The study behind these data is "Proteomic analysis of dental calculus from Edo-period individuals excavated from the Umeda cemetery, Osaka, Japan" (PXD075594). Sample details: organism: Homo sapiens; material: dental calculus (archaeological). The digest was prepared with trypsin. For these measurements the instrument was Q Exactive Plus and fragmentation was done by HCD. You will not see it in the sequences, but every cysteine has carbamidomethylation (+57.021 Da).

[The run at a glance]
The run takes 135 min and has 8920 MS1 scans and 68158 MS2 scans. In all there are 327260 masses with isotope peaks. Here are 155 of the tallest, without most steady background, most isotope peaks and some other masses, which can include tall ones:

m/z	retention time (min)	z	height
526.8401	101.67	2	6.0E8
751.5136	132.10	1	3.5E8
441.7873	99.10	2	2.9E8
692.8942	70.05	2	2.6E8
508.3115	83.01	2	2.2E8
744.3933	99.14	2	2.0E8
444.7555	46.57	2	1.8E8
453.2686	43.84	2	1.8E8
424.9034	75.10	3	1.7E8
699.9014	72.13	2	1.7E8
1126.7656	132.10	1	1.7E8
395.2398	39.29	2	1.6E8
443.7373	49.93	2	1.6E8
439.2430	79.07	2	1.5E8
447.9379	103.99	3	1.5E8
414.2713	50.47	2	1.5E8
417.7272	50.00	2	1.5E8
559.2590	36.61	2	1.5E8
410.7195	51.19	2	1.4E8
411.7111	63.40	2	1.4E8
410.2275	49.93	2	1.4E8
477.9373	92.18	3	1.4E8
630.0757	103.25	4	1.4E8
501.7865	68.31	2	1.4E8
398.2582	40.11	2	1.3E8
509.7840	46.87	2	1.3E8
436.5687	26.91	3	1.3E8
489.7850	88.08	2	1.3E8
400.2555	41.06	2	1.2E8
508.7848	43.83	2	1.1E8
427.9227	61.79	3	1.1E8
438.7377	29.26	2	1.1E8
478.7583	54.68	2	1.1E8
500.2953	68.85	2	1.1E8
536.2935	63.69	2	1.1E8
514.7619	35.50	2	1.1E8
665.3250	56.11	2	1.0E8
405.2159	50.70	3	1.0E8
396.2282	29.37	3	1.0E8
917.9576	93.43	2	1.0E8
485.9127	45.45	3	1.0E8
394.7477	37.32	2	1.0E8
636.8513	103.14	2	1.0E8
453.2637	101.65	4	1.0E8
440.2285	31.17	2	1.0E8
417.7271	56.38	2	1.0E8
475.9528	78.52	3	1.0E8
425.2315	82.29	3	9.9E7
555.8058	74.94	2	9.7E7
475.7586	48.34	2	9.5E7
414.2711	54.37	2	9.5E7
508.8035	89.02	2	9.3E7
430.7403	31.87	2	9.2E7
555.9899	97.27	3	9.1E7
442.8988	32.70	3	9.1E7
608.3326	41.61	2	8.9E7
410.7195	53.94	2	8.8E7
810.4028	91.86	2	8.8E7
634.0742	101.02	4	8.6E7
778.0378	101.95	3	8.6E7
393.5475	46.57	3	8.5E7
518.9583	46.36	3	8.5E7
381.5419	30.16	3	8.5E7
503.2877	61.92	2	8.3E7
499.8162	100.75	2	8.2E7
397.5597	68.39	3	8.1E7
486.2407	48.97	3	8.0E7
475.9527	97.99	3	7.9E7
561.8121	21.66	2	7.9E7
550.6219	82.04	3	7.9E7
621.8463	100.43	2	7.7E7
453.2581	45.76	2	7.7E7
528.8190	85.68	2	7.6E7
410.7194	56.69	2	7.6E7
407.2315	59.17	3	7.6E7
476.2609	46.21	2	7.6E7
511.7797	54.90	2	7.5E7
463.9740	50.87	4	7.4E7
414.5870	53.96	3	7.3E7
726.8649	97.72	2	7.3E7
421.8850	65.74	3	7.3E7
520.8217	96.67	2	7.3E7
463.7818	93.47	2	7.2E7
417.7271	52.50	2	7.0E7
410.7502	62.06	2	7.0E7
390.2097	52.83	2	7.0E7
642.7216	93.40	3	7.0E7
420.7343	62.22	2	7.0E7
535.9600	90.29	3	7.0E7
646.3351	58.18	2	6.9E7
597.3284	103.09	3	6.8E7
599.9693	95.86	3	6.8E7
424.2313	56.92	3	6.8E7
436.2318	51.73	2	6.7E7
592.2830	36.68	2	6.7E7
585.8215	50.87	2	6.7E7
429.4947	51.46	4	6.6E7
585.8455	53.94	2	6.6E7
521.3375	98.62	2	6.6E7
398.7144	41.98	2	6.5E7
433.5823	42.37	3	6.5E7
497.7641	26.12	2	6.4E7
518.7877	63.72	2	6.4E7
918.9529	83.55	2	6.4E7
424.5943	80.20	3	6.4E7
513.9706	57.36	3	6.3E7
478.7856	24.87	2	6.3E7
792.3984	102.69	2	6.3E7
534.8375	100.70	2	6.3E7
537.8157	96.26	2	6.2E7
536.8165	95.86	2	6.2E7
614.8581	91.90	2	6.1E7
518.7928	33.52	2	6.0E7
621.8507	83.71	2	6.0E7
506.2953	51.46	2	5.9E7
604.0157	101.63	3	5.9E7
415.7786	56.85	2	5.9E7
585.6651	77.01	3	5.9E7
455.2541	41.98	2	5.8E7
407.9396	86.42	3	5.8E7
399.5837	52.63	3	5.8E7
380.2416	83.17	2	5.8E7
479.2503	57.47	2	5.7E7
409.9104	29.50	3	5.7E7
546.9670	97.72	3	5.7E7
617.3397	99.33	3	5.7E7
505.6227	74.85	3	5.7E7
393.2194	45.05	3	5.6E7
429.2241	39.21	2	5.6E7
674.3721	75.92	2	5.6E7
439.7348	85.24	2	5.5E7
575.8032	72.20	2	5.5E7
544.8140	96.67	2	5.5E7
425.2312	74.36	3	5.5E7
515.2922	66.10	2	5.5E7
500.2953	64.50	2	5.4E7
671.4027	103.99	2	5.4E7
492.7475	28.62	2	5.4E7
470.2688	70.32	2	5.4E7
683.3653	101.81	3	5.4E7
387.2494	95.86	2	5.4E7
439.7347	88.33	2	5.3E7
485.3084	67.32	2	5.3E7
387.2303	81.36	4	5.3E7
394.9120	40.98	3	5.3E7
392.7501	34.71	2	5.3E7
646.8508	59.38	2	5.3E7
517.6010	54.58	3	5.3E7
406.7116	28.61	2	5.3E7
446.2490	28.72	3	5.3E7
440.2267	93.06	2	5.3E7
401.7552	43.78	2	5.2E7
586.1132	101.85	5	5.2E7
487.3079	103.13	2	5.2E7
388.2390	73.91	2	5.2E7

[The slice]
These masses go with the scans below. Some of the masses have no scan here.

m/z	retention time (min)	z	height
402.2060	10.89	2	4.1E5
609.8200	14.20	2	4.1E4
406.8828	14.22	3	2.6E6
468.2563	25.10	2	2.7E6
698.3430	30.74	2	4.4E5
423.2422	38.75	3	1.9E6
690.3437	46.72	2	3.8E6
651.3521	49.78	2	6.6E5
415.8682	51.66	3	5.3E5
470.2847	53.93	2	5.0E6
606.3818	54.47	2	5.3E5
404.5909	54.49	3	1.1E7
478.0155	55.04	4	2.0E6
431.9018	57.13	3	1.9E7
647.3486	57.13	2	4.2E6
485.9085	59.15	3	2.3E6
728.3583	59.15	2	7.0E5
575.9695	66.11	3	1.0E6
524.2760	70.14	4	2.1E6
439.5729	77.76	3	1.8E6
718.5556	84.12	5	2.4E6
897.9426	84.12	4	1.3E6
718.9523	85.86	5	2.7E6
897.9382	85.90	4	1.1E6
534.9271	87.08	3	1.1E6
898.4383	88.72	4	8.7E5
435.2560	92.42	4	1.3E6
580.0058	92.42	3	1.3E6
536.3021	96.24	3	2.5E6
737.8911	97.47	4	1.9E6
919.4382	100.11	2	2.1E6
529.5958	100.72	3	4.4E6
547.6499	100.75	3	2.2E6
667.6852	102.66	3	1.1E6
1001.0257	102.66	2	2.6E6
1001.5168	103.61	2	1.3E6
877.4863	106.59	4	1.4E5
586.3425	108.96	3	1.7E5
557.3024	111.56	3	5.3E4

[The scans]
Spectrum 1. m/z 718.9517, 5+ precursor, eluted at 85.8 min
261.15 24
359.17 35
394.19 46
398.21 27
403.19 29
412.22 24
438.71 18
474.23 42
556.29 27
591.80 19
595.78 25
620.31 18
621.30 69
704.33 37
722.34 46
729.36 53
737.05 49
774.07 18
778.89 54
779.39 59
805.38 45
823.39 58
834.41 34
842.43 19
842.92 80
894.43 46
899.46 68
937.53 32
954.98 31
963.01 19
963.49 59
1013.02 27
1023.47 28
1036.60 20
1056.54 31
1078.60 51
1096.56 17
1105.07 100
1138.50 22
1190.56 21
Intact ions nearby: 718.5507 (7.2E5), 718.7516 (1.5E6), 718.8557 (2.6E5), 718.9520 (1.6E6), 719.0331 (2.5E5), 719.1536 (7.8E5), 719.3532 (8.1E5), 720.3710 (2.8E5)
Peptide: RSETFTTAEDNQPSVQIQVFQGEREIAQ[Deamidated]HNK isolated at M+2 - 0.75; else RSETFTTAEDNQPSVQIQVFQ[Deamidated]GEREIAQHNK isolated at M+2 - 0.10; else RSETFTTAEDNQPSVQIQVFQGEREIAQHN[Deamidated]K isolated at M+2 - 0.05
Fragment assignments for the leading candidate: y2 261.15, y3 398.21, b7-H2O^2 403.19, QPSV internal 412.22, b8-H2O^2 438.71, b4 474.23, y10^2 591.80, b5 621.30, b6-H2O 704.33, b6 722.34, y12^2 729.36, y19^3 737.05, y13^2 778.89, y13^2+i 779.39, b7-H2O 805.38, b7 823.39, y14-NH3^2 834.41, y14^2 842.92, b8 894.43, y15^2 899.46, y16-NH3^2 954.98, y16^2 963.49, y17^2 1013.02, b9 1023.47, y18^2 1056.54, y19-NH3^2 1096.56, y19^2 1105.07, b10 1138.50

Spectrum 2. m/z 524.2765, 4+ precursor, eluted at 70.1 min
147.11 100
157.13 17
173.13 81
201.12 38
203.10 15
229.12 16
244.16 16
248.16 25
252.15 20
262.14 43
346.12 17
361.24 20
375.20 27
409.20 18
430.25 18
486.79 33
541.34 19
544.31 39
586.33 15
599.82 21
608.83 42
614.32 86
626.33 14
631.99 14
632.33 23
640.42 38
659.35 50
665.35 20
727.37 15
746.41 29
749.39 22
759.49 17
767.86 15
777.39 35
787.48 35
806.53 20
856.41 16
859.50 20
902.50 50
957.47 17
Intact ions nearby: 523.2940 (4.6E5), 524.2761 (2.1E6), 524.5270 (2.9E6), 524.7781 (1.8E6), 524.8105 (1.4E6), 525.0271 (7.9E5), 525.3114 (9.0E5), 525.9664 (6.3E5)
Peptide: TVREQYTEDLLGRGDLTK - 0.99
Fragment assignments: y1 147.11, a2 173.13, b2 201.12, DL internal 229.12, y2 248.16, TED internal 346.12, y3 361.24, y8^2 430.25, y9^2 486.79, y10^2 544.31, a5 586.33, y11-H2O^2 599.82, y11^2 608.83, b5 614.32, y16^3 631.99, y16^3+i 632.33, y12^2 659.35, y7 746.41, a6 749.39, b6 777.39, y8 859.50

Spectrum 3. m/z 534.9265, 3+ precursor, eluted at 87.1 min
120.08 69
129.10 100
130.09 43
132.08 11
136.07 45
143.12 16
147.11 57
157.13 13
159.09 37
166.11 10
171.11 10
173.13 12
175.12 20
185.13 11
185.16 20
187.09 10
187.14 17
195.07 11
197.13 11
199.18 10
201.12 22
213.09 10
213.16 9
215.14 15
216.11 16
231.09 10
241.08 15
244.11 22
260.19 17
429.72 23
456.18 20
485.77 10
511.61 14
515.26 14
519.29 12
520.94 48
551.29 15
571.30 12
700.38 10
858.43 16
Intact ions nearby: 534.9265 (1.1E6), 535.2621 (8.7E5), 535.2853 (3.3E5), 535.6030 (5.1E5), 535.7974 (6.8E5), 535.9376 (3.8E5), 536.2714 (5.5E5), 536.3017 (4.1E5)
Peptide: EEGWMAEHM[Oxidation]LILK - 0.80; else EEGWM[Oxidation]AEHMLILK - 0.10
Positional isomers that this scan does not fully resolve.
Fragment assignments for the leading candidate: y1-H2O 129.10, y1-NH3 130.09, y1 147.11, Imm-W 159.09, y3^2 187.14, a2 231.09, b2-H2O 241.08, y2 260.19, y8^2 485.77, y9-CH4SO^2 519.29, y9^2 551.29

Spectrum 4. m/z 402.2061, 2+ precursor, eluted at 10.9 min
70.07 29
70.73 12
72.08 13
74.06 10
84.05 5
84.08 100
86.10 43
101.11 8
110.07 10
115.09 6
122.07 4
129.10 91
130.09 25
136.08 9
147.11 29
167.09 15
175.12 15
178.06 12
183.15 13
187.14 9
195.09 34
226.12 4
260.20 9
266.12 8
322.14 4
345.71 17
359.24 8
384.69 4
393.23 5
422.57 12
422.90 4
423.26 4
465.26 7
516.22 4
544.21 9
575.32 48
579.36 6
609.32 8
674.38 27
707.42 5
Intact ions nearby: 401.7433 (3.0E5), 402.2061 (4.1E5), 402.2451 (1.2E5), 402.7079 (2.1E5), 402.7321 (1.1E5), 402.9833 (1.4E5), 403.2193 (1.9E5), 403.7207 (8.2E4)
Peptide: GHADYIK - 0.98
Fragment assignments: Imm-K-NH3 84.08, Imm-L/I 86.10, Imm-K 101.11, Imm-H 110.07, y1-H2O 129.10, y1-NH3 130.09, Imm-Y 136.08, y1 147.11, a2 167.09, b2 195.09, y2 260.20, b3 266.12, y3 423.26, a5 516.22, b5 544.21, y5 609.32

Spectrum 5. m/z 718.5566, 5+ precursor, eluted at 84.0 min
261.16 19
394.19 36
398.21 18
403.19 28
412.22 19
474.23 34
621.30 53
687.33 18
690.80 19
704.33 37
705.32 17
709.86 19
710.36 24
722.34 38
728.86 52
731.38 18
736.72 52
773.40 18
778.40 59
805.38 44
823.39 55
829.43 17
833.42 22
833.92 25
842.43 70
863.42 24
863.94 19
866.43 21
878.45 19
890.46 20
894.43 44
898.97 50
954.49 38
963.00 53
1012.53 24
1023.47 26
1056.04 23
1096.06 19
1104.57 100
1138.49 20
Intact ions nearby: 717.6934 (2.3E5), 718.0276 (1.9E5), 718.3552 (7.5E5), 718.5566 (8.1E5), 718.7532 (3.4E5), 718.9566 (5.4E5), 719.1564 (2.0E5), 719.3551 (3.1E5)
Peptide: RSETFTTAEDNQPSVQIQVFQGEREIAQHNK isolated at M+1 - 0.98
Fragment assignments: y2 261.16, y3 398.21, b7-H2O^2 403.19, QPSV internal 412.22, b4 474.23, b5 621.30, b12^2 690.80, b6-H2O 704.33, b6-NH3 705.32, b6 722.34, y12^2 728.86, y19^3 736.72, y13^2 778.40, b7-H2O 805.38, b7 823.39, y14-H2O^2 833.42, y14-NH3^2 833.92, y14^2 842.43, a8 866.43, y15-NH3^2 890.46, b8 894.43, y15^2 898.97, y16-NH3^2 954.49, y16^2 963.00, y17^2 1012.53, b9 1023.47, y18^2 1056.04, y19-NH3^2 1096.06, y19^2 1104.57, b10 1138.49

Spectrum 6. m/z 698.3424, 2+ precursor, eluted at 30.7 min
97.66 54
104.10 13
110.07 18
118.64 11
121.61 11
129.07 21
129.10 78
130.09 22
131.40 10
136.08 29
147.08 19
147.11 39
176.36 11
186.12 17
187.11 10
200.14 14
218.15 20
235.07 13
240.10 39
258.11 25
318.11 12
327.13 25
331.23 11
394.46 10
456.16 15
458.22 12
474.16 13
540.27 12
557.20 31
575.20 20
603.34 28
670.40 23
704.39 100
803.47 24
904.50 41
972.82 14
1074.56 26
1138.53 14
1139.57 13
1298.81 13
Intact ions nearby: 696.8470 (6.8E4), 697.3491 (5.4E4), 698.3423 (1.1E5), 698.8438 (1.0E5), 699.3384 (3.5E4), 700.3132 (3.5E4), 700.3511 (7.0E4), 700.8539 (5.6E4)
Peptide: EQSM[Oxidation]TVTGGSALAK - 0.99
Fragment assignments: y1-H2O 129.10, y1-NH3 130.09, y1 147.11, y2-H2O 200.14, y2 218.15, SM[Oxidation] internal 235.07, b2-H2O 240.10, b2 258.11, b3-H2O 327.13, y3 331.23, b4-H2O 474.16, b5-H2O 575.20, y7 603.34, y8 704.39, y9 803.47, y10 904.50

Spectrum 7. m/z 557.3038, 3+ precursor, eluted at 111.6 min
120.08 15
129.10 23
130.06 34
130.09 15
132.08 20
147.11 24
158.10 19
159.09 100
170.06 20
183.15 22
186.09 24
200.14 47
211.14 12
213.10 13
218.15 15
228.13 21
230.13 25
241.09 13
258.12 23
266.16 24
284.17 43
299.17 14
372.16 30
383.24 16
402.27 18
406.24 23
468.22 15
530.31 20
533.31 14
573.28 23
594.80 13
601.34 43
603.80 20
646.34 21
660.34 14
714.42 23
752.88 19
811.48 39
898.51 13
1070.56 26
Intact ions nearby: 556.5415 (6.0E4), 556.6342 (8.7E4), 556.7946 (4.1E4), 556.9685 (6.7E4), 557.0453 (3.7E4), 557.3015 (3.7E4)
Peptide: WANILGDSPLAFVHK isolated at M+2 - 0.99
Fragment assignments: Imm-F 120.08, y1-H2O 129.10, y1-NH3 130.09, y1 147.11, Imm-W 159.09, PL-CO internal 183.15, AN internal 186.09, NI-CO internal 200.14, PL internal 211.14, NI internal 228.13, a2 230.13, b2 258.12, y2-H2O 266.16, y2 284.17, ANI internal 299.17, b3 372.16, y3 383.24, y7^2 406.24, b4-NH3 468.22, y4 530.31, y5 601.34, y6 714.42, b14-NH3^2 752.88, y7 811.48, y8 898.51, y10 1070.56

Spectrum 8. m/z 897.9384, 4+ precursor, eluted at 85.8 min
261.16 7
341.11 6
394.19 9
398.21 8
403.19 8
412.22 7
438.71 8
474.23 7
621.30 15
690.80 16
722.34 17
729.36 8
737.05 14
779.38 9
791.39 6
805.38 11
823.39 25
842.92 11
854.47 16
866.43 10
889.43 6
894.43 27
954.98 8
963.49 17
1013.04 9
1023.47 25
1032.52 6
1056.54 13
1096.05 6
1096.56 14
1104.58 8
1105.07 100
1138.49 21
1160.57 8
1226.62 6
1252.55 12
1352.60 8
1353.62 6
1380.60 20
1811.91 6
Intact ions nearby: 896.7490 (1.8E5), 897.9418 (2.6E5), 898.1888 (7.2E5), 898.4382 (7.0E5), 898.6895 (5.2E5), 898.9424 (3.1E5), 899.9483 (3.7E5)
Peptide: RSETFTTAEDNQPSVQIQVFQGEREIAQ[Deamidated]HNK - 0.50; else RSETFTTAEDNQPSVQIQVFQ[Deamidated]GEREIAQHNK - 0.35; else RSETFTTAEDNQPSVQIQ[Deamidated]VFQGEREIAQHNK - 0.05
Positional isomers that this scan does not fully resolve.
Fragment assignments for the leading candidate: y2 261.16, y3 398.21, b7-H2O^2 403.19, QPSV internal 412.22, b8-H2O^2 438.71, b4 474.23, b5 621.30, b12^2 690.80, b6 722.34, y12^2 729.36, y19^3 737.05, b7-H2O 805.38, b7 823.39, y14^2 842.92, a8 866.43, b8 894.43, y16-NH3^2 954.98, y16^2 963.49, y17^2 1013.04, b9 1023.47, y18^2 1056.54, y19-H2O^2 1096.05, y19-NH3^2 1096.56, y19^2 1105.07, b10 1138.49, y20-NH3^2 1160.57, b11 1252.55, a12 1352.60, b12 1380.60

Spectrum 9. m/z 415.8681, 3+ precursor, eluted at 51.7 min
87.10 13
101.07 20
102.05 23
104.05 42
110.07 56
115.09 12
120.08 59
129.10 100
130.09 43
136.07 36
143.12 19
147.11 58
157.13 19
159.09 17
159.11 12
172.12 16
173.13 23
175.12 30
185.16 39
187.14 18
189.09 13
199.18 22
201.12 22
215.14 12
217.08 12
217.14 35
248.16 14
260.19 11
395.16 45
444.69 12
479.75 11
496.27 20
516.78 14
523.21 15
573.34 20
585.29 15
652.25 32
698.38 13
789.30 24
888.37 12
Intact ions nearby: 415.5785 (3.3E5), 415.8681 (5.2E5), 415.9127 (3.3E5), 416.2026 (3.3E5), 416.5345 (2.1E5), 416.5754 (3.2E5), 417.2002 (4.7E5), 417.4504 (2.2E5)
Peptide: MLIVHECMGR - 0.99
Fragment assignments: Imm-E 102.05, Imm-M 104.05, Imm-H 110.07, y1 175.12, a2 217.14, y6^2 395.16, y7^2 444.69, y4 523.21, y5 652.25, y6 789.30, y7 888.37

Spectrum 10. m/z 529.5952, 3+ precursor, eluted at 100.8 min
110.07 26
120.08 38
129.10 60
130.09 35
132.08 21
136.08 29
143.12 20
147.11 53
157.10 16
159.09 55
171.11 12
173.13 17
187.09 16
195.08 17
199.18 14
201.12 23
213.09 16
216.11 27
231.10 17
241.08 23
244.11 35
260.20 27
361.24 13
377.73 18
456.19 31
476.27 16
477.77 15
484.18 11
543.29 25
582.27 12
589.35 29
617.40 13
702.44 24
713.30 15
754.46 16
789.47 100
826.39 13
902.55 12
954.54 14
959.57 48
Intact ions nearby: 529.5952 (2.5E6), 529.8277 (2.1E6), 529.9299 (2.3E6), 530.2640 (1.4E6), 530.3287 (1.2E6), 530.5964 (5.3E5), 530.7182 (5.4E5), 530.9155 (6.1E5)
Peptide: EEGWMAEHMLILK - 0.99
Fragment assignments: Imm-H 110.07, y1-H2O 129.10, y1-NH3 130.09, y1 147.11, Imm-W 159.09, a2 231.10, b2-H2O 241.08, y2 260.20, y6^2 377.73, y8^2 477.77, b4-H2O 484.18, y9^2 543.29, y5 617.40, y6 754.46, y8 954.54
Likely interfering peptide: GVLSLIDTLK [z=2] - b2 157.10, y3 361.24, y4 476.27, y5 589.35, y6 702.44, y7 789.47, y8 902.55

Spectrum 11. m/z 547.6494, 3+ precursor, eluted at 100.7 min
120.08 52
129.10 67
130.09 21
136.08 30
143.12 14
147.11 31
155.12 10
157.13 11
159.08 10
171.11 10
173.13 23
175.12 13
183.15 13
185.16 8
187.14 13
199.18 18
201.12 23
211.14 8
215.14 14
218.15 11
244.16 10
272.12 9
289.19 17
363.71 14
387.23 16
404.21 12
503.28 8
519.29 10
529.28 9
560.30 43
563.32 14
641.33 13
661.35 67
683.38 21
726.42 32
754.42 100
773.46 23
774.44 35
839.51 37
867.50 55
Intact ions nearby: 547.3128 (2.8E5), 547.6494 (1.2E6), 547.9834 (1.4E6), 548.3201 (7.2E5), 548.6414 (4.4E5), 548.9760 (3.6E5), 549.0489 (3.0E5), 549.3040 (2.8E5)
Peptide: ADRLGIGAILTGVDAAK - 0.99
Fragment assignments: y1-H2O 129.10, y1-NH3 130.09, LG-CO internal 143.12, y1 147.11, a2 159.08, LG internal 171.11, LT-CO internal 187.14, y2-NH3 201.12, LT internal 215.14, y2 218.15, GVD internal 272.12, y3 289.19, y4 404.21, y5 503.28, y6 560.30, y7 661.35, b7 683.38, a8 726.42, b8 754.42, y8 774.44, a9 839.51, b9 867.50

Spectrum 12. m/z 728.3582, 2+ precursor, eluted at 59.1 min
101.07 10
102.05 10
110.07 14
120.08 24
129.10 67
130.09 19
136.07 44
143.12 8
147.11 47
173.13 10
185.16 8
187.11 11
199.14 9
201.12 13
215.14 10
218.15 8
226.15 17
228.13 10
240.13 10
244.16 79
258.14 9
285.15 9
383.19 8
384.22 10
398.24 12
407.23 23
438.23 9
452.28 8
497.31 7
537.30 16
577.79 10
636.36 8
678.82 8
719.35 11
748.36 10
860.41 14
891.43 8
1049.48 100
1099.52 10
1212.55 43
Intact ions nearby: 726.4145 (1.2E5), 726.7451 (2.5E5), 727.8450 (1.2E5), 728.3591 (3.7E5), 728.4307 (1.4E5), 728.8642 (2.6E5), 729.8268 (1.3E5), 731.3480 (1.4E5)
Peptide: VSDFLRSEDYPK - 0.95
Fragment assignments: Imm-E 102.05, Imm-F 120.08, y1-H2O 129.10, y1-NH3 130.09, Imm-Y 136.07, y1 147.11, b2 187.11, y2-H2O 226.15, y2 244.16, y3 407.23, y9^2 577.79, y11^2 678.82, precursor-H2O^2 719.35, b9 1049.48, b10 1212.55

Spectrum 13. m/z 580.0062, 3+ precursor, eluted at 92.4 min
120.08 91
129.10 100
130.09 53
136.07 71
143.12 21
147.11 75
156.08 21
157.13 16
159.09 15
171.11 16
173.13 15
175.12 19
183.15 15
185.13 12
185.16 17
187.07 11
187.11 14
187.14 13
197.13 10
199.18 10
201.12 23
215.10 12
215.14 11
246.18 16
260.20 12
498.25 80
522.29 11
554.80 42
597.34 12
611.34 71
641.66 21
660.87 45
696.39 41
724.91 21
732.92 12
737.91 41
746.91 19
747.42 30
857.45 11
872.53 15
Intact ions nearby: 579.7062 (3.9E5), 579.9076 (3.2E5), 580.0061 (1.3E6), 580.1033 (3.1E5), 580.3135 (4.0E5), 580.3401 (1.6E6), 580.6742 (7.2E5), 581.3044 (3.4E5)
Peptide: RRYAYLGDIIVATVK - 0.99
Fragment assignments: y1-H2O 129.10, y1-NH3 130.09, Imm-Y 136.07, LG-CO internal 143.12, y1 147.11, LG internal 171.11, y4-NH3^2 201.12, y2 246.18, b8^2 498.25, b9^2 554.80, b10^2 611.34, b11^2 660.87, b12^2 696.39, b13-H2O^2 737.91, b13^2 746.91, b13^2+i 747.42

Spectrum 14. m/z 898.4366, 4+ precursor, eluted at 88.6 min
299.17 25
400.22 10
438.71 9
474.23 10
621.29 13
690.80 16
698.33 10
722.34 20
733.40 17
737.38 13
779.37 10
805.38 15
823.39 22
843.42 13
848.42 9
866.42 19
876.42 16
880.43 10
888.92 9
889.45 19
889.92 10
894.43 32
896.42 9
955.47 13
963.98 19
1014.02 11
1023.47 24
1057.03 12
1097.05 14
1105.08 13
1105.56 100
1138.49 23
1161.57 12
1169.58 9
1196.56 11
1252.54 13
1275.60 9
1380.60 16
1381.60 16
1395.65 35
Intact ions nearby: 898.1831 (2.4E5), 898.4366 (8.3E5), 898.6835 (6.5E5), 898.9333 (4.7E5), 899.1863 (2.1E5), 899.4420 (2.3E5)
Peptide: RSETFTTAEDNQPSVQIQVFQGEREIAQHN[Deamidated]K isolated at M+2 - 0.45; else RSETFTTAEDNQPSVQIQVFQGEREIAQ[Deamidated]HNK isolated at M+2 - 0.10; else RSETFTTAEDNQPSVQ[Deamidated]IQVFQGEREIAQHNK isolated at M+2 - 0.10; else RSETFTTAEDNQPSVQIQVFQ[Deamidated]GEREIAQHNK isolated at M+2 - 0.10
Fragment assignments for the leading candidate: b8-H2O^2 438.71, b4 474.23, b5 621.29, b12^2 690.80, b6 722.34, b7-H2O 805.38, b7 823.39, b8-H2O 876.42, b8 894.43, b9 1023.47, y19^2 1105.08, b10 1138.49, b11 1252.54, b12 1380.60, b12+i 1381.60

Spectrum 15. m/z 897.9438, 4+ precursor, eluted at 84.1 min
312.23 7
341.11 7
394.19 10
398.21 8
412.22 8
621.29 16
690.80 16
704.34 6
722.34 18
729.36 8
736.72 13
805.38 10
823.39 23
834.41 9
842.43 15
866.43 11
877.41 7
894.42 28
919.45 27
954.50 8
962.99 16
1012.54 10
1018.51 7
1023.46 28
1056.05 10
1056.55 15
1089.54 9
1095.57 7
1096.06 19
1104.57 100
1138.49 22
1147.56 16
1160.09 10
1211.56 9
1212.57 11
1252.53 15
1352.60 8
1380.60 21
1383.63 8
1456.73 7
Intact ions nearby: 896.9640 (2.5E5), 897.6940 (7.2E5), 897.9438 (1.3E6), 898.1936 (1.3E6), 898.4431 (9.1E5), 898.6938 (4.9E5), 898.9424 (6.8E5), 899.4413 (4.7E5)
Peptide: RSETFTTAEDNQPSVQIQVFQGEREIAQHNK isolated at M+1 - 0.90
Fragment assignments: y3 398.21, QPSV internal 412.22, b5 621.29, b12^2 690.80, b6-H2O 704.34, b6 722.34, y19^3 736.72, b7-H2O 805.38, b7 823.39, y14^2 842.43, a8 866.43, b8-NH3 877.41, b8 894.42, y16^2 962.99, y17^2 1012.54, b9 1023.46, y18^2 1056.05, y18^2+i 1056.55, y19-H2O^2 1095.57, y19-NH3^2 1096.06, y19^2 1104.57, b10 1138.49, y20-NH3^2 1160.09, b11 1252.53, a12 1352.60, b12 1380.60, y12 1456.73

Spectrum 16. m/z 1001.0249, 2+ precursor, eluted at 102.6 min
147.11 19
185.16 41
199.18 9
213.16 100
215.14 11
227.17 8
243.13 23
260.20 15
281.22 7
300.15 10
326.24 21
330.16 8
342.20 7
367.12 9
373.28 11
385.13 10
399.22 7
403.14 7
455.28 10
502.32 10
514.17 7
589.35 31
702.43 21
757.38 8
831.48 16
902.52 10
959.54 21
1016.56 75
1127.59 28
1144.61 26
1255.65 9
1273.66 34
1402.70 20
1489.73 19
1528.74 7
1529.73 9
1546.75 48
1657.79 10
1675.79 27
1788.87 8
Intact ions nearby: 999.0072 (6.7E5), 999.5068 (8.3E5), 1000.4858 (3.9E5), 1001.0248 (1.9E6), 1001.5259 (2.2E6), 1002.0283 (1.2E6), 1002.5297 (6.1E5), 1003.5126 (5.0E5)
Peptide: VLIEGSEEQGGAELSELIK - 0.99
Fragment assignments: y1 147.11, a2 185.16, LI-CO internal 199.18, b2 213.16, IE-CO internal 215.14, LI internal 227.17, IE internal 243.13, y2 260.20, IEG internal 300.15, b3 326.24, ELS internal 330.16, y3 373.28, EGSE internal 403.14, b4 455.28, y4 502.32, y5 589.35, y6 702.43, y7 831.48, y8 902.52, y9 959.54, y10 1016.56, y11-NH3 1127.59, y11 1144.61, y12-H2O 1255.65, y12 1273.66, y13 1402.70, y14 1489.73, y15-H2O 1528.74, y15-NH3 1529.73, y15 1546.75, y16-H2O 1657.79, y16 1675.79, y17 1788.87

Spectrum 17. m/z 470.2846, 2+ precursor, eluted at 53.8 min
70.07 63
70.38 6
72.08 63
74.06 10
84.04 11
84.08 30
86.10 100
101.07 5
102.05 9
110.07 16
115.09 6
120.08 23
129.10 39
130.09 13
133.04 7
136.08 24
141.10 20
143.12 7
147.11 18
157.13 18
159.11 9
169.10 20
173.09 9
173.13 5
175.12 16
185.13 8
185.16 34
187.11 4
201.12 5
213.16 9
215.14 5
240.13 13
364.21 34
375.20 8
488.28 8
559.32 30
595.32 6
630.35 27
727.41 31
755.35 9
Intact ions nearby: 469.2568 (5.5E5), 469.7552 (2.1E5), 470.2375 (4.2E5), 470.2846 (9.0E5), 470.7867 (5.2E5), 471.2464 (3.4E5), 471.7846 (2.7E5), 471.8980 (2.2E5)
Peptide: VLPAAIAQ[Deamidated]R - 0.98
Fragment assignments: Imm-P 70.07, Imm-V 72.08, Imm-L/I 86.10, PA-CO internal 141.10, AI-CO internal 157.13, PA internal 169.10, y1 175.12, AI internal 185.13, a2 185.16, b2 213.16, PAA internal 240.13, y7^2 364.21, y3 375.20, y4 488.28, y5 559.32, y6 630.35, y7 727.41

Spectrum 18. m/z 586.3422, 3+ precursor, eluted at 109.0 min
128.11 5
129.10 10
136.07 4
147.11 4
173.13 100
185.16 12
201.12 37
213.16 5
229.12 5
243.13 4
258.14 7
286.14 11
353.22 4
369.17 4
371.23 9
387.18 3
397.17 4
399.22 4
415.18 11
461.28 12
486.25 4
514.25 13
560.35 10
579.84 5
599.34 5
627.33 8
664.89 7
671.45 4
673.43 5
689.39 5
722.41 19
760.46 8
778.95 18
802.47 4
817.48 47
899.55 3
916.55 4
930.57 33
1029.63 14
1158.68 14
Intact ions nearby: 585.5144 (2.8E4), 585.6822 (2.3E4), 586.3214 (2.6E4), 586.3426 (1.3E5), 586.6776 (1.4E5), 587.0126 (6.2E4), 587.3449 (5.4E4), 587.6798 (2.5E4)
Peptide: TVLDGIQ[Deamidated]VIGSLVGTRK - 0.99
Fragment assignments: y1-H2O 129.10, y1 147.11, a2 173.13, VL-CO internal 185.16, b2 201.12, VL internal 213.16, LD internal 229.12, IQ[Deamidated] internal 243.13, IGS internal 258.14, LDG internal 286.14, IGSL internal 371.23, LDGI internal 399.22, DGIQ[Deamidated] internal 415.18, y4 461.28, b5 486.25, y5 560.35, y11^2 579.84, b6 599.34, y13^2 664.89, y6 673.43, y14^2 722.41, y7 760.46, y15^2 778.95, y8 817.48, y9 930.57, y10 1029.63, y11 1158.68

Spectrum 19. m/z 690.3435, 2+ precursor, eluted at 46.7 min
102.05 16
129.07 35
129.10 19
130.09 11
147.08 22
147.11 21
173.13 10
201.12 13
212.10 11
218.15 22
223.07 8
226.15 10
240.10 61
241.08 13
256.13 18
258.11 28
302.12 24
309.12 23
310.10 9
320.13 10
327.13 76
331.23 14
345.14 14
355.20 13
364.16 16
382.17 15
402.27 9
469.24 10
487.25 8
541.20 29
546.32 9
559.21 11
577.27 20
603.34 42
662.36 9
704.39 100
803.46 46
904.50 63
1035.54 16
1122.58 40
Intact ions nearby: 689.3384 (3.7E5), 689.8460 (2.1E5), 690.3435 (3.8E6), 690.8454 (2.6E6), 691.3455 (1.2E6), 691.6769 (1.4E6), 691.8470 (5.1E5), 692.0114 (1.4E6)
Relative to scan 6, the neutral mass is about 16.00 Da lighter. Recurring here: that scan's b2, y1, y2, y3, y7, y8, y9 and y10.
Peptide: EQSMTVTGGSALAK - 0.99
Fragment assignments: a1 102.05, y1-H2O 129.10, y1-NH3 130.09, y1 147.11, y2-NH3 201.12, y2 218.15, b2-H2O 240.10, b2-NH3 241.08, b2 258.11, SMT-H2O internal 302.12, SMT internal 320.13, b3-H2O 327.13, y3 331.23, b3 345.14, y4 402.27, y6 546.32, y7 603.34, y8 704.39, y9 803.46, y10 904.50, y11 1035.54, y12 1122.58

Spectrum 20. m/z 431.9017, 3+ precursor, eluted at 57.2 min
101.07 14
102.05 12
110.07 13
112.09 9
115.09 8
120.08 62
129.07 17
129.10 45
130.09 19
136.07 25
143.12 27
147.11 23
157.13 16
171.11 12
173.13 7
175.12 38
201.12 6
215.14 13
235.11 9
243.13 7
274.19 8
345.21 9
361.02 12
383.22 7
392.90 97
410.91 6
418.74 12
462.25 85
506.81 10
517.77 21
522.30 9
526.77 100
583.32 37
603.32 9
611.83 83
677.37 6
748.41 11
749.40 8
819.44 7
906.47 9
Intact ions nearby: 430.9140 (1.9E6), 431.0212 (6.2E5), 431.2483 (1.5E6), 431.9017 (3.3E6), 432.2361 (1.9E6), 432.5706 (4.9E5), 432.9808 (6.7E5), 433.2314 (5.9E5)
Peptide: AGLESASRYLAR - 0.99
Fragment assignments: a2 101.07, Imm-E 102.05, Imm-R-NH3 112.09, b2 129.07, Imm-Y 136.07, GL-CO internal 143.12, GL internal 171.11, y1 175.12, LE-CO internal 215.14, LE internal 243.13, y6^2 383.22, y7^2 418.74, y8^2 462.25, y9-H2O^2 517.77, y4 522.30, y9^2 526.77, y10^2 583.32, y11^2 611.83, y6-NH3 748.41, y7-NH3 819.44, y8-NH3 906.47

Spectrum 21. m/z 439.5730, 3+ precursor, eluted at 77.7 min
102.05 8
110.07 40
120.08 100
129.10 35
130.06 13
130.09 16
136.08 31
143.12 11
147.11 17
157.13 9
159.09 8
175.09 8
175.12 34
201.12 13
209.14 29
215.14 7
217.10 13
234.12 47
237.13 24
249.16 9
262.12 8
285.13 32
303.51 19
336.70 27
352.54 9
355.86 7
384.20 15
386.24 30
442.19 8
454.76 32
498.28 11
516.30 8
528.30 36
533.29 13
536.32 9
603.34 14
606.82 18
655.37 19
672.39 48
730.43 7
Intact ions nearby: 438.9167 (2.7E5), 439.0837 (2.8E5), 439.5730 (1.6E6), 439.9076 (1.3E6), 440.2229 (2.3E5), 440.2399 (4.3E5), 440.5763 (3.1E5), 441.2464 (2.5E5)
Peptide: NFFHVPMIRR - 0.99
Fragment assignments: Imm-H 110.07, Imm-F 120.08, y1 175.12, HV-CO internal 209.14, a2 234.12, HV internal 237.13, b2 262.12, FH internal 285.13, y7^3 303.51, y5^2 336.70, y8^3 352.54, FHV internal 384.20, y6^2 386.24, y7^2 454.76, PMIR internal 498.28, y8^2 528.30, y5-NH3 655.37, y5 672.39

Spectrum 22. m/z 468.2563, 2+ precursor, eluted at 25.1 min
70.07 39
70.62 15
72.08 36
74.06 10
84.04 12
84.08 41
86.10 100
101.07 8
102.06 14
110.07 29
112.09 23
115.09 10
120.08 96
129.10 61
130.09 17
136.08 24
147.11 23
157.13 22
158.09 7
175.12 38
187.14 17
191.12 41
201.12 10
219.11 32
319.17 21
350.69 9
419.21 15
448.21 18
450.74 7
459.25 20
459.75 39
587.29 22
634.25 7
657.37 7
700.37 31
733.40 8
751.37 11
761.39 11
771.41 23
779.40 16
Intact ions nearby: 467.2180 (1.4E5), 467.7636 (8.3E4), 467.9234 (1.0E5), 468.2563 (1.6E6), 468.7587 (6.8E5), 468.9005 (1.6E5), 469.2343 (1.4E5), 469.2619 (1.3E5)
Peptide: FAIREGSR - 0.98
Fragment assignments: Imm-E-H2O 84.04, Imm-L/I 86.10, Imm-E 102.06, Imm-R-NH3 112.09, Imm-F 120.08, y1-NH3 158.09, y1 175.12, a2 191.12, b2 219.11, y3 319.17, y6-NH3^2 350.69, y4 448.21, precursor-H2O^2 459.25, precursor-NH3^2 459.75, y5-NH3 587.29, y6-NH3 700.37, a7 733.40, b7 761.39, y7-NH3 771.41

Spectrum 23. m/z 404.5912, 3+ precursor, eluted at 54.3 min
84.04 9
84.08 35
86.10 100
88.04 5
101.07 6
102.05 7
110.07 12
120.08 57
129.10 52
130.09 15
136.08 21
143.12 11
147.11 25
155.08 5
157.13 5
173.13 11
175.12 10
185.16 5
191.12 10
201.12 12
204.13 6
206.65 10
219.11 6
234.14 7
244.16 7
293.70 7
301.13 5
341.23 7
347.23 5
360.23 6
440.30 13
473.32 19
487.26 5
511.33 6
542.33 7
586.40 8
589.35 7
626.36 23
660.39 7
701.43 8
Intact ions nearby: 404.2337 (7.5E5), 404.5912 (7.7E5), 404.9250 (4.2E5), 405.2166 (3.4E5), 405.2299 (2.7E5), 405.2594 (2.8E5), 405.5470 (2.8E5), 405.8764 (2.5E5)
Peptide: ARLVADLIRGK - 0.99
Fragment assignments: Imm-K-NH3 84.08, Imm-L/I 86.10, Imm-D 88.04, y1-H2O 129.10, y1-NH3 130.09, y1 147.11, y2 204.13, y5^2 293.70, b3 341.23, y3 360.23, b4 440.30, y4 473.32, b5 511.33, y5 586.40, b6 626.36, y6 701.43

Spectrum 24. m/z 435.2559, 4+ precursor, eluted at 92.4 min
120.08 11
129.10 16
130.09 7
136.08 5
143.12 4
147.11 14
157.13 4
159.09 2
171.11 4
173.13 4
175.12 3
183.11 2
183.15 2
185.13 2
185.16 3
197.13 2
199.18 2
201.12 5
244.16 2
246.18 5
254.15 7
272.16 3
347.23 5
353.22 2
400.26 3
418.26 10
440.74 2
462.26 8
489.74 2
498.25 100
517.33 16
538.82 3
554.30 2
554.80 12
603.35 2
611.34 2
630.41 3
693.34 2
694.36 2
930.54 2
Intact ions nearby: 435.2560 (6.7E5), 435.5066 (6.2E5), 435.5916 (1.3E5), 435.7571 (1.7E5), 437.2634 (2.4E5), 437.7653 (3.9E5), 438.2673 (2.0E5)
Same neutral mass as scan 13, in a different charge state and at about the same time. Recurring here: that scan's b8^2, b9^2, b10^2, y1 and y2.
Peptide: RRYAYLGDIIVATVK - 0.99
Fragment assignments: y1-H2O 129.10, y1-NH3 130.09, Imm-Y 136.08, LG-CO internal 143.12, y1 147.11, LG internal 171.11, y4-NH3^2 201.12, y2 246.18, VAT-H2O internal 254.15, VAT internal 272.16, y3 347.23, y4-H2O 400.26, y4 418.26, b7^2 440.74, b8-NH3^2 489.74, b8^2 498.25, y5 517.33, b9^2 554.80, b10^2 611.34, y6 630.41, b5-NH3 693.34

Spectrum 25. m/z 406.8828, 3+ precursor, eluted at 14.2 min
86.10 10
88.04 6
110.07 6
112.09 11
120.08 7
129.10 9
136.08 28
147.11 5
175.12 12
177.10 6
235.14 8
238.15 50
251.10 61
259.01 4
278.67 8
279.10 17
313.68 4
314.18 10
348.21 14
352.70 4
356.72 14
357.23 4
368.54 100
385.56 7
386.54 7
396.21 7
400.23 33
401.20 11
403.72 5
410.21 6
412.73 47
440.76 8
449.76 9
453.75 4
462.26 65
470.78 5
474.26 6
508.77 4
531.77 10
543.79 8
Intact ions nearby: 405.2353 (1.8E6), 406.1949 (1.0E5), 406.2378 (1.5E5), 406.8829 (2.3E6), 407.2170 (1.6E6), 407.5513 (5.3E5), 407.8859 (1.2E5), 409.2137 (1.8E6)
Peptide: DYVERRPGAR - 0.99
Fragment assignments: a1 88.04, Imm-R-NH3 112.09, Imm-Y 136.08, y1 175.12, a2 251.10, y5^2 278.67, b2 279.10, y6-NH3^2 348.21, y6^2 356.72, y9^3 368.54, y4 400.23, precursor-NH3^3 401.20, b6^2 410.21, y7-NH3^2 412.73, y8-NH3^2 462.26, y8^2 470.78, y9-NH3^2 543.79

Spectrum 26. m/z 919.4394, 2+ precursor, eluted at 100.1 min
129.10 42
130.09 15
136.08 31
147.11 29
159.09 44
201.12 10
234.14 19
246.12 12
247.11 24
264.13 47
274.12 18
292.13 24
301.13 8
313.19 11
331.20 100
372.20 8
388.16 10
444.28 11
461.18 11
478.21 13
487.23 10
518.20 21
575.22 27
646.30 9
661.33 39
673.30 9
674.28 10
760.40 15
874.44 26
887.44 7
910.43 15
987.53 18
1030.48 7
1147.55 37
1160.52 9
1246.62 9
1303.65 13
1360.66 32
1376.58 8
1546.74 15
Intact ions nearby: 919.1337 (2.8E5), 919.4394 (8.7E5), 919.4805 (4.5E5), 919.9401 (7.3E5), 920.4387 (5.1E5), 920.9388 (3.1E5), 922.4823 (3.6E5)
Peptide: QYWGGVCLNVGCIPSK - 0.99
Fragment assignments: y1-H2O 129.10, y1-NH3 130.09, Imm-Y 136.08, y1 147.11, Imm-W 159.09, y2 234.14, a2 264.13, b2-H2O 274.12, b2 292.13, WGG internal 301.13, y3-H2O 313.19, y3 331.20, CLN internal 388.16, y4 444.28, b3-NH3 461.18, b3 478.21, VCLN internal 487.23, b4-NH3 518.20, b5-NH3 575.22, y6 661.33, b6-H2O 673.30, y7 760.40, y8 874.44, precursor-H2O^2 910.43, y9 987.53, y10 1147.55, b10-NH3 1160.52, y11 1246.62, y12 1303.65, y13 1360.66, b12-H2O 1376.58, y14 1546.74

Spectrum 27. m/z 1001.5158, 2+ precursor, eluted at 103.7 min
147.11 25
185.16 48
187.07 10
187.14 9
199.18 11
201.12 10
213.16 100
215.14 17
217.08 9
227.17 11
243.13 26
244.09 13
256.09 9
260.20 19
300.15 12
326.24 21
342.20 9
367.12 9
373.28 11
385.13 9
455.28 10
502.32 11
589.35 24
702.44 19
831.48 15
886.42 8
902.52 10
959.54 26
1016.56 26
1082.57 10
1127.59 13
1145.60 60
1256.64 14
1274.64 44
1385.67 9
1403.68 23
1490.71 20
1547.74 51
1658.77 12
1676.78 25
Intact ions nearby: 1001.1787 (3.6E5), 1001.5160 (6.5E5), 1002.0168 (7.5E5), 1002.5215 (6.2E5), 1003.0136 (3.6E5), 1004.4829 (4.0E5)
Relative to scan 16, this peptide measures about 0.98 Da heavier. The peaks in common include that scan's y3, y4, y5, y6, y7, y8, y9 and y10. Shifted by that mass: scan 16's y11 to 1145.60, y12 to 1274.64, y13 to 1403.68, y14 to 1490.71, y15 to 1547.74.
Peptide: VLIEGSEEQ[Deamidated]GGAELSELIK - 0.99
Fragment assignments: y1 147.11, a2 185.16, EG internal 187.07, LI-CO internal 199.18, LS internal 201.12, b2 213.16, IE-CO internal 215.14, SE internal 217.08, LI internal 227.17, IE internal 243.13, Q[Deamidated]GG internal 244.09, y2 260.20, IEG internal 300.15, b3 326.24, y3 373.28, b4 455.28, y4 502.32, y5 589.35, y6 702.44, y7 831.48, y8 902.52, y9 959.54, y10 1016.56, y11-H2O 1127.59, y11 1145.60, y12-H2O 1256.64, y12 1274.64, y13-H2O 1385.67, y13 1403.68, y14 1490.71, y15 1547.74, y16-H2O 1658.77, y16 1676.78

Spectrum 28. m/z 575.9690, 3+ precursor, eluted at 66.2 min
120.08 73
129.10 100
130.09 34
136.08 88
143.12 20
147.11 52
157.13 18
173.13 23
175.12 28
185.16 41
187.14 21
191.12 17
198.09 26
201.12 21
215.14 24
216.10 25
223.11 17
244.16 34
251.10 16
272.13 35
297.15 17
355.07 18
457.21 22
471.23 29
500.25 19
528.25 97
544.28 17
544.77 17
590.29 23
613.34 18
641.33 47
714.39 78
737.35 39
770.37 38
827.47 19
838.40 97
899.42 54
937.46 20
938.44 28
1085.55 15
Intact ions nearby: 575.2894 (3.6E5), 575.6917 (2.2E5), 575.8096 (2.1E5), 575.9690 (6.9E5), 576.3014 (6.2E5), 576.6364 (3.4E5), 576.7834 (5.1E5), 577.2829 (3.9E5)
Peptide: RDGQAIEEIGIYHPK - 0.95
Fragment assignments: y1-H2O 129.10, y1-NH3 130.09, Imm-Y 136.08, y1 147.11, y3^2 191.12, y2 244.16, b2 272.13, b4 457.21, GIYH internal 471.23, a5 500.25, b5 528.25, y4 544.28, a6 613.34, b6 641.33, y6 714.39, b7 770.37, y7 827.47, b8 899.42, y9 1085.55

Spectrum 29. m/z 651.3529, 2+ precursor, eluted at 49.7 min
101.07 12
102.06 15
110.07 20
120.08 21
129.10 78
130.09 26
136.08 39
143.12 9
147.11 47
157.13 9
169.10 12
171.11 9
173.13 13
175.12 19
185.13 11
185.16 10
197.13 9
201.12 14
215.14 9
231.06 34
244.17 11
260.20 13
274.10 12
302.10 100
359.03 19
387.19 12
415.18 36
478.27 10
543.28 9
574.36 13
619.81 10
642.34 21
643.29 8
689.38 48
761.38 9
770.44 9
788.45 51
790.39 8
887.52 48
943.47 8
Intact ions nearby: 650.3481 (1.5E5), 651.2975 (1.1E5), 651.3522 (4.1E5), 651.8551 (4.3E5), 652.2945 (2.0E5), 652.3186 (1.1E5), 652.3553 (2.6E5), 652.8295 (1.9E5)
Peptide: DDAIVVN[Deamidated]GKEIK - 0.99
Fragment assignments: Imm-E 102.06, y1-H2O 129.10, y1-NH3 130.09, y1 147.11, AI-CO internal 157.13, AI internal 185.13, b2 231.06, y2 260.20, a3 274.10, b3 302.10, a4 387.19, b4 415.18, y5 574.36, precursor-H2O^2 642.34, y6 689.38, y7-H2O 770.44, y7 788.45, y8 887.52

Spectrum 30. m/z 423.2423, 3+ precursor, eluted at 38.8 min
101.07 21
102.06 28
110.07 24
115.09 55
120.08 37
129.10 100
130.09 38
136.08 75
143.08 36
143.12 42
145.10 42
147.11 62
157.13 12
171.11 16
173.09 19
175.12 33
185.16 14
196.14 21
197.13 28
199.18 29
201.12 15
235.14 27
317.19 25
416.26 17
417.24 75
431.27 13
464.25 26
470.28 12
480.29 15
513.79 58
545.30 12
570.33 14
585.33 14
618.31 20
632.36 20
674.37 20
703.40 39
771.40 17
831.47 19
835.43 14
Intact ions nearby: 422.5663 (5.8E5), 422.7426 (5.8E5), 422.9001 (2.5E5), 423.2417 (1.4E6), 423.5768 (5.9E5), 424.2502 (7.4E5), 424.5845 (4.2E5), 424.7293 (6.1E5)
Peptide: QLVRPEEVAAR - 0.99
Fragment assignments: a1 101.07, Imm-E 102.06, y1 175.12, y3 317.19, y4 416.26, precursor-H2O^3 417.24, y8^2 464.25, b4-NH3 480.29, y9^2 513.79, y5 545.30, y10^2 570.33, y7 771.40, b7-NH3 835.43

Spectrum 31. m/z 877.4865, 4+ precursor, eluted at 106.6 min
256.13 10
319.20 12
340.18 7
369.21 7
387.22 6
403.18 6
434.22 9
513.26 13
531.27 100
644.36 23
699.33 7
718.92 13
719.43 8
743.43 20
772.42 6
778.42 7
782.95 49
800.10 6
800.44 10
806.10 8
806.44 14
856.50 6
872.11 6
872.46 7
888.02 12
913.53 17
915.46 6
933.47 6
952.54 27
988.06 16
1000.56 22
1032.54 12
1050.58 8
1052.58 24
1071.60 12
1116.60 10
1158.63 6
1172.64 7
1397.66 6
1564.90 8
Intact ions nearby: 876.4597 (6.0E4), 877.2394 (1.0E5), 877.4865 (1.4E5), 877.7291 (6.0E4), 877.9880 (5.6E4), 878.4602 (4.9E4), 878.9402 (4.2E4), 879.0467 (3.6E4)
Peptide: ATTIKPLEDRVLVQPLEAEQTTASGLVIPDTAK isolated at M+2 - 0.99
Fragment assignments: b3-H2O 256.13, y3 319.20, PLE internal 340.18, b4-H2O 369.21, b4 387.22, y4 434.22, y5-H2O 513.26, y5 531.27, y6 644.36, b13^2 718.92, y7 743.43, b21^3 778.42, b14^2 782.95, b16^2 888.02, y9 913.53, b17^2 952.54, b18^2 988.06, y10 1000.56, b19^2 1052.58, y11 1071.60, b20^2 1116.60, y12 1172.64, b14 1564.90

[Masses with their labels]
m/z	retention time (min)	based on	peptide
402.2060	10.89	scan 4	GHADYIK
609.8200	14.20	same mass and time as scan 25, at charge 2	DYVERRPGAR
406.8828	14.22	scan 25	DYVERRPGAR
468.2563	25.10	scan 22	FAIREGSR
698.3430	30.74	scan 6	EQSM[Oxidation]TVTGGSALAK
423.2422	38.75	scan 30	QLVRPEEVAAR
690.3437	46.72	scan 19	EQSMTVTGGSALAK
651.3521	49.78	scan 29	DDAIVVN[Deamidated]GKEIK
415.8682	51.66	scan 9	MLIVHECMGR
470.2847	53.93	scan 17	VLPAAIAQ[Deamidated]R
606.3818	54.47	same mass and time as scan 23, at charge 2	ARLVADLIRGK
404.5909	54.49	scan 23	ARLVADLIRGK
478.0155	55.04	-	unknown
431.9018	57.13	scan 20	AGLESASRYLAR
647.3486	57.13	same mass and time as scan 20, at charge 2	AGLESASRYLAR
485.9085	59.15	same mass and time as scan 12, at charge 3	VSDFLRSEDYPK
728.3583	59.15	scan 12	VSDFLRSEDYPK
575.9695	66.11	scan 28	RDGQAIEEIGIYHPK
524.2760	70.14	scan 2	TVREQYTEDLLGRGDLTK
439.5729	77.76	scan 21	NFFHVPMIRR
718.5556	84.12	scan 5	RSETFTTAEDNQPSVQIQVFQGEREIAQHNK isolated at M+1
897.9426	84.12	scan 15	RSETFTTAEDNQPSVQIQVFQGEREIAQHNK isolated at M+1
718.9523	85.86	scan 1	RSETFTTAEDNQPSVQIQVFQGEREIAQ[Deamidated]HNK isolated at M+2 (uncertain)
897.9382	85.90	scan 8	RSETFTTAEDNQPSVQIQVFQGEREIAQ[Deamidated]HNK (site uncertain)
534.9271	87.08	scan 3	EEGWMAEHM[Oxidation]LILK (site uncertain)
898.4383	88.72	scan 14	RSETFTTAEDNQPSVQIQVFQGEREIAQHN[Deamidated]K isolated at M+2 (only a guess)
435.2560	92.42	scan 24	RRYAYLGDIIVATVK
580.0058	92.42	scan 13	RRYAYLGDIIVATVK
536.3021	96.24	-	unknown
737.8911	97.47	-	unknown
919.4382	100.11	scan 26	QYWGGVCLNVGCIPSK
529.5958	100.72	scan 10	EEGWMAEHMLILK
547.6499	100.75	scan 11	ADRLGIGAILTGVDAAK
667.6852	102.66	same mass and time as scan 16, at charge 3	VLIEGSEEQGGAELSELIK
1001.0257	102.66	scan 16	VLIEGSEEQGGAELSELIK
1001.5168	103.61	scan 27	VLIEGSEEQ[Deamidated]GGAELSELIK
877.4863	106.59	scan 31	ATTIKPLEDRVLVQPLEAEQTTASGLVIPDTAK isolated at M+2
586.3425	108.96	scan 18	TVLDGIQ[Deamidated]VIGSLVGTRK
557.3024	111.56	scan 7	WANILGDSPLAFVHK isolated at M+2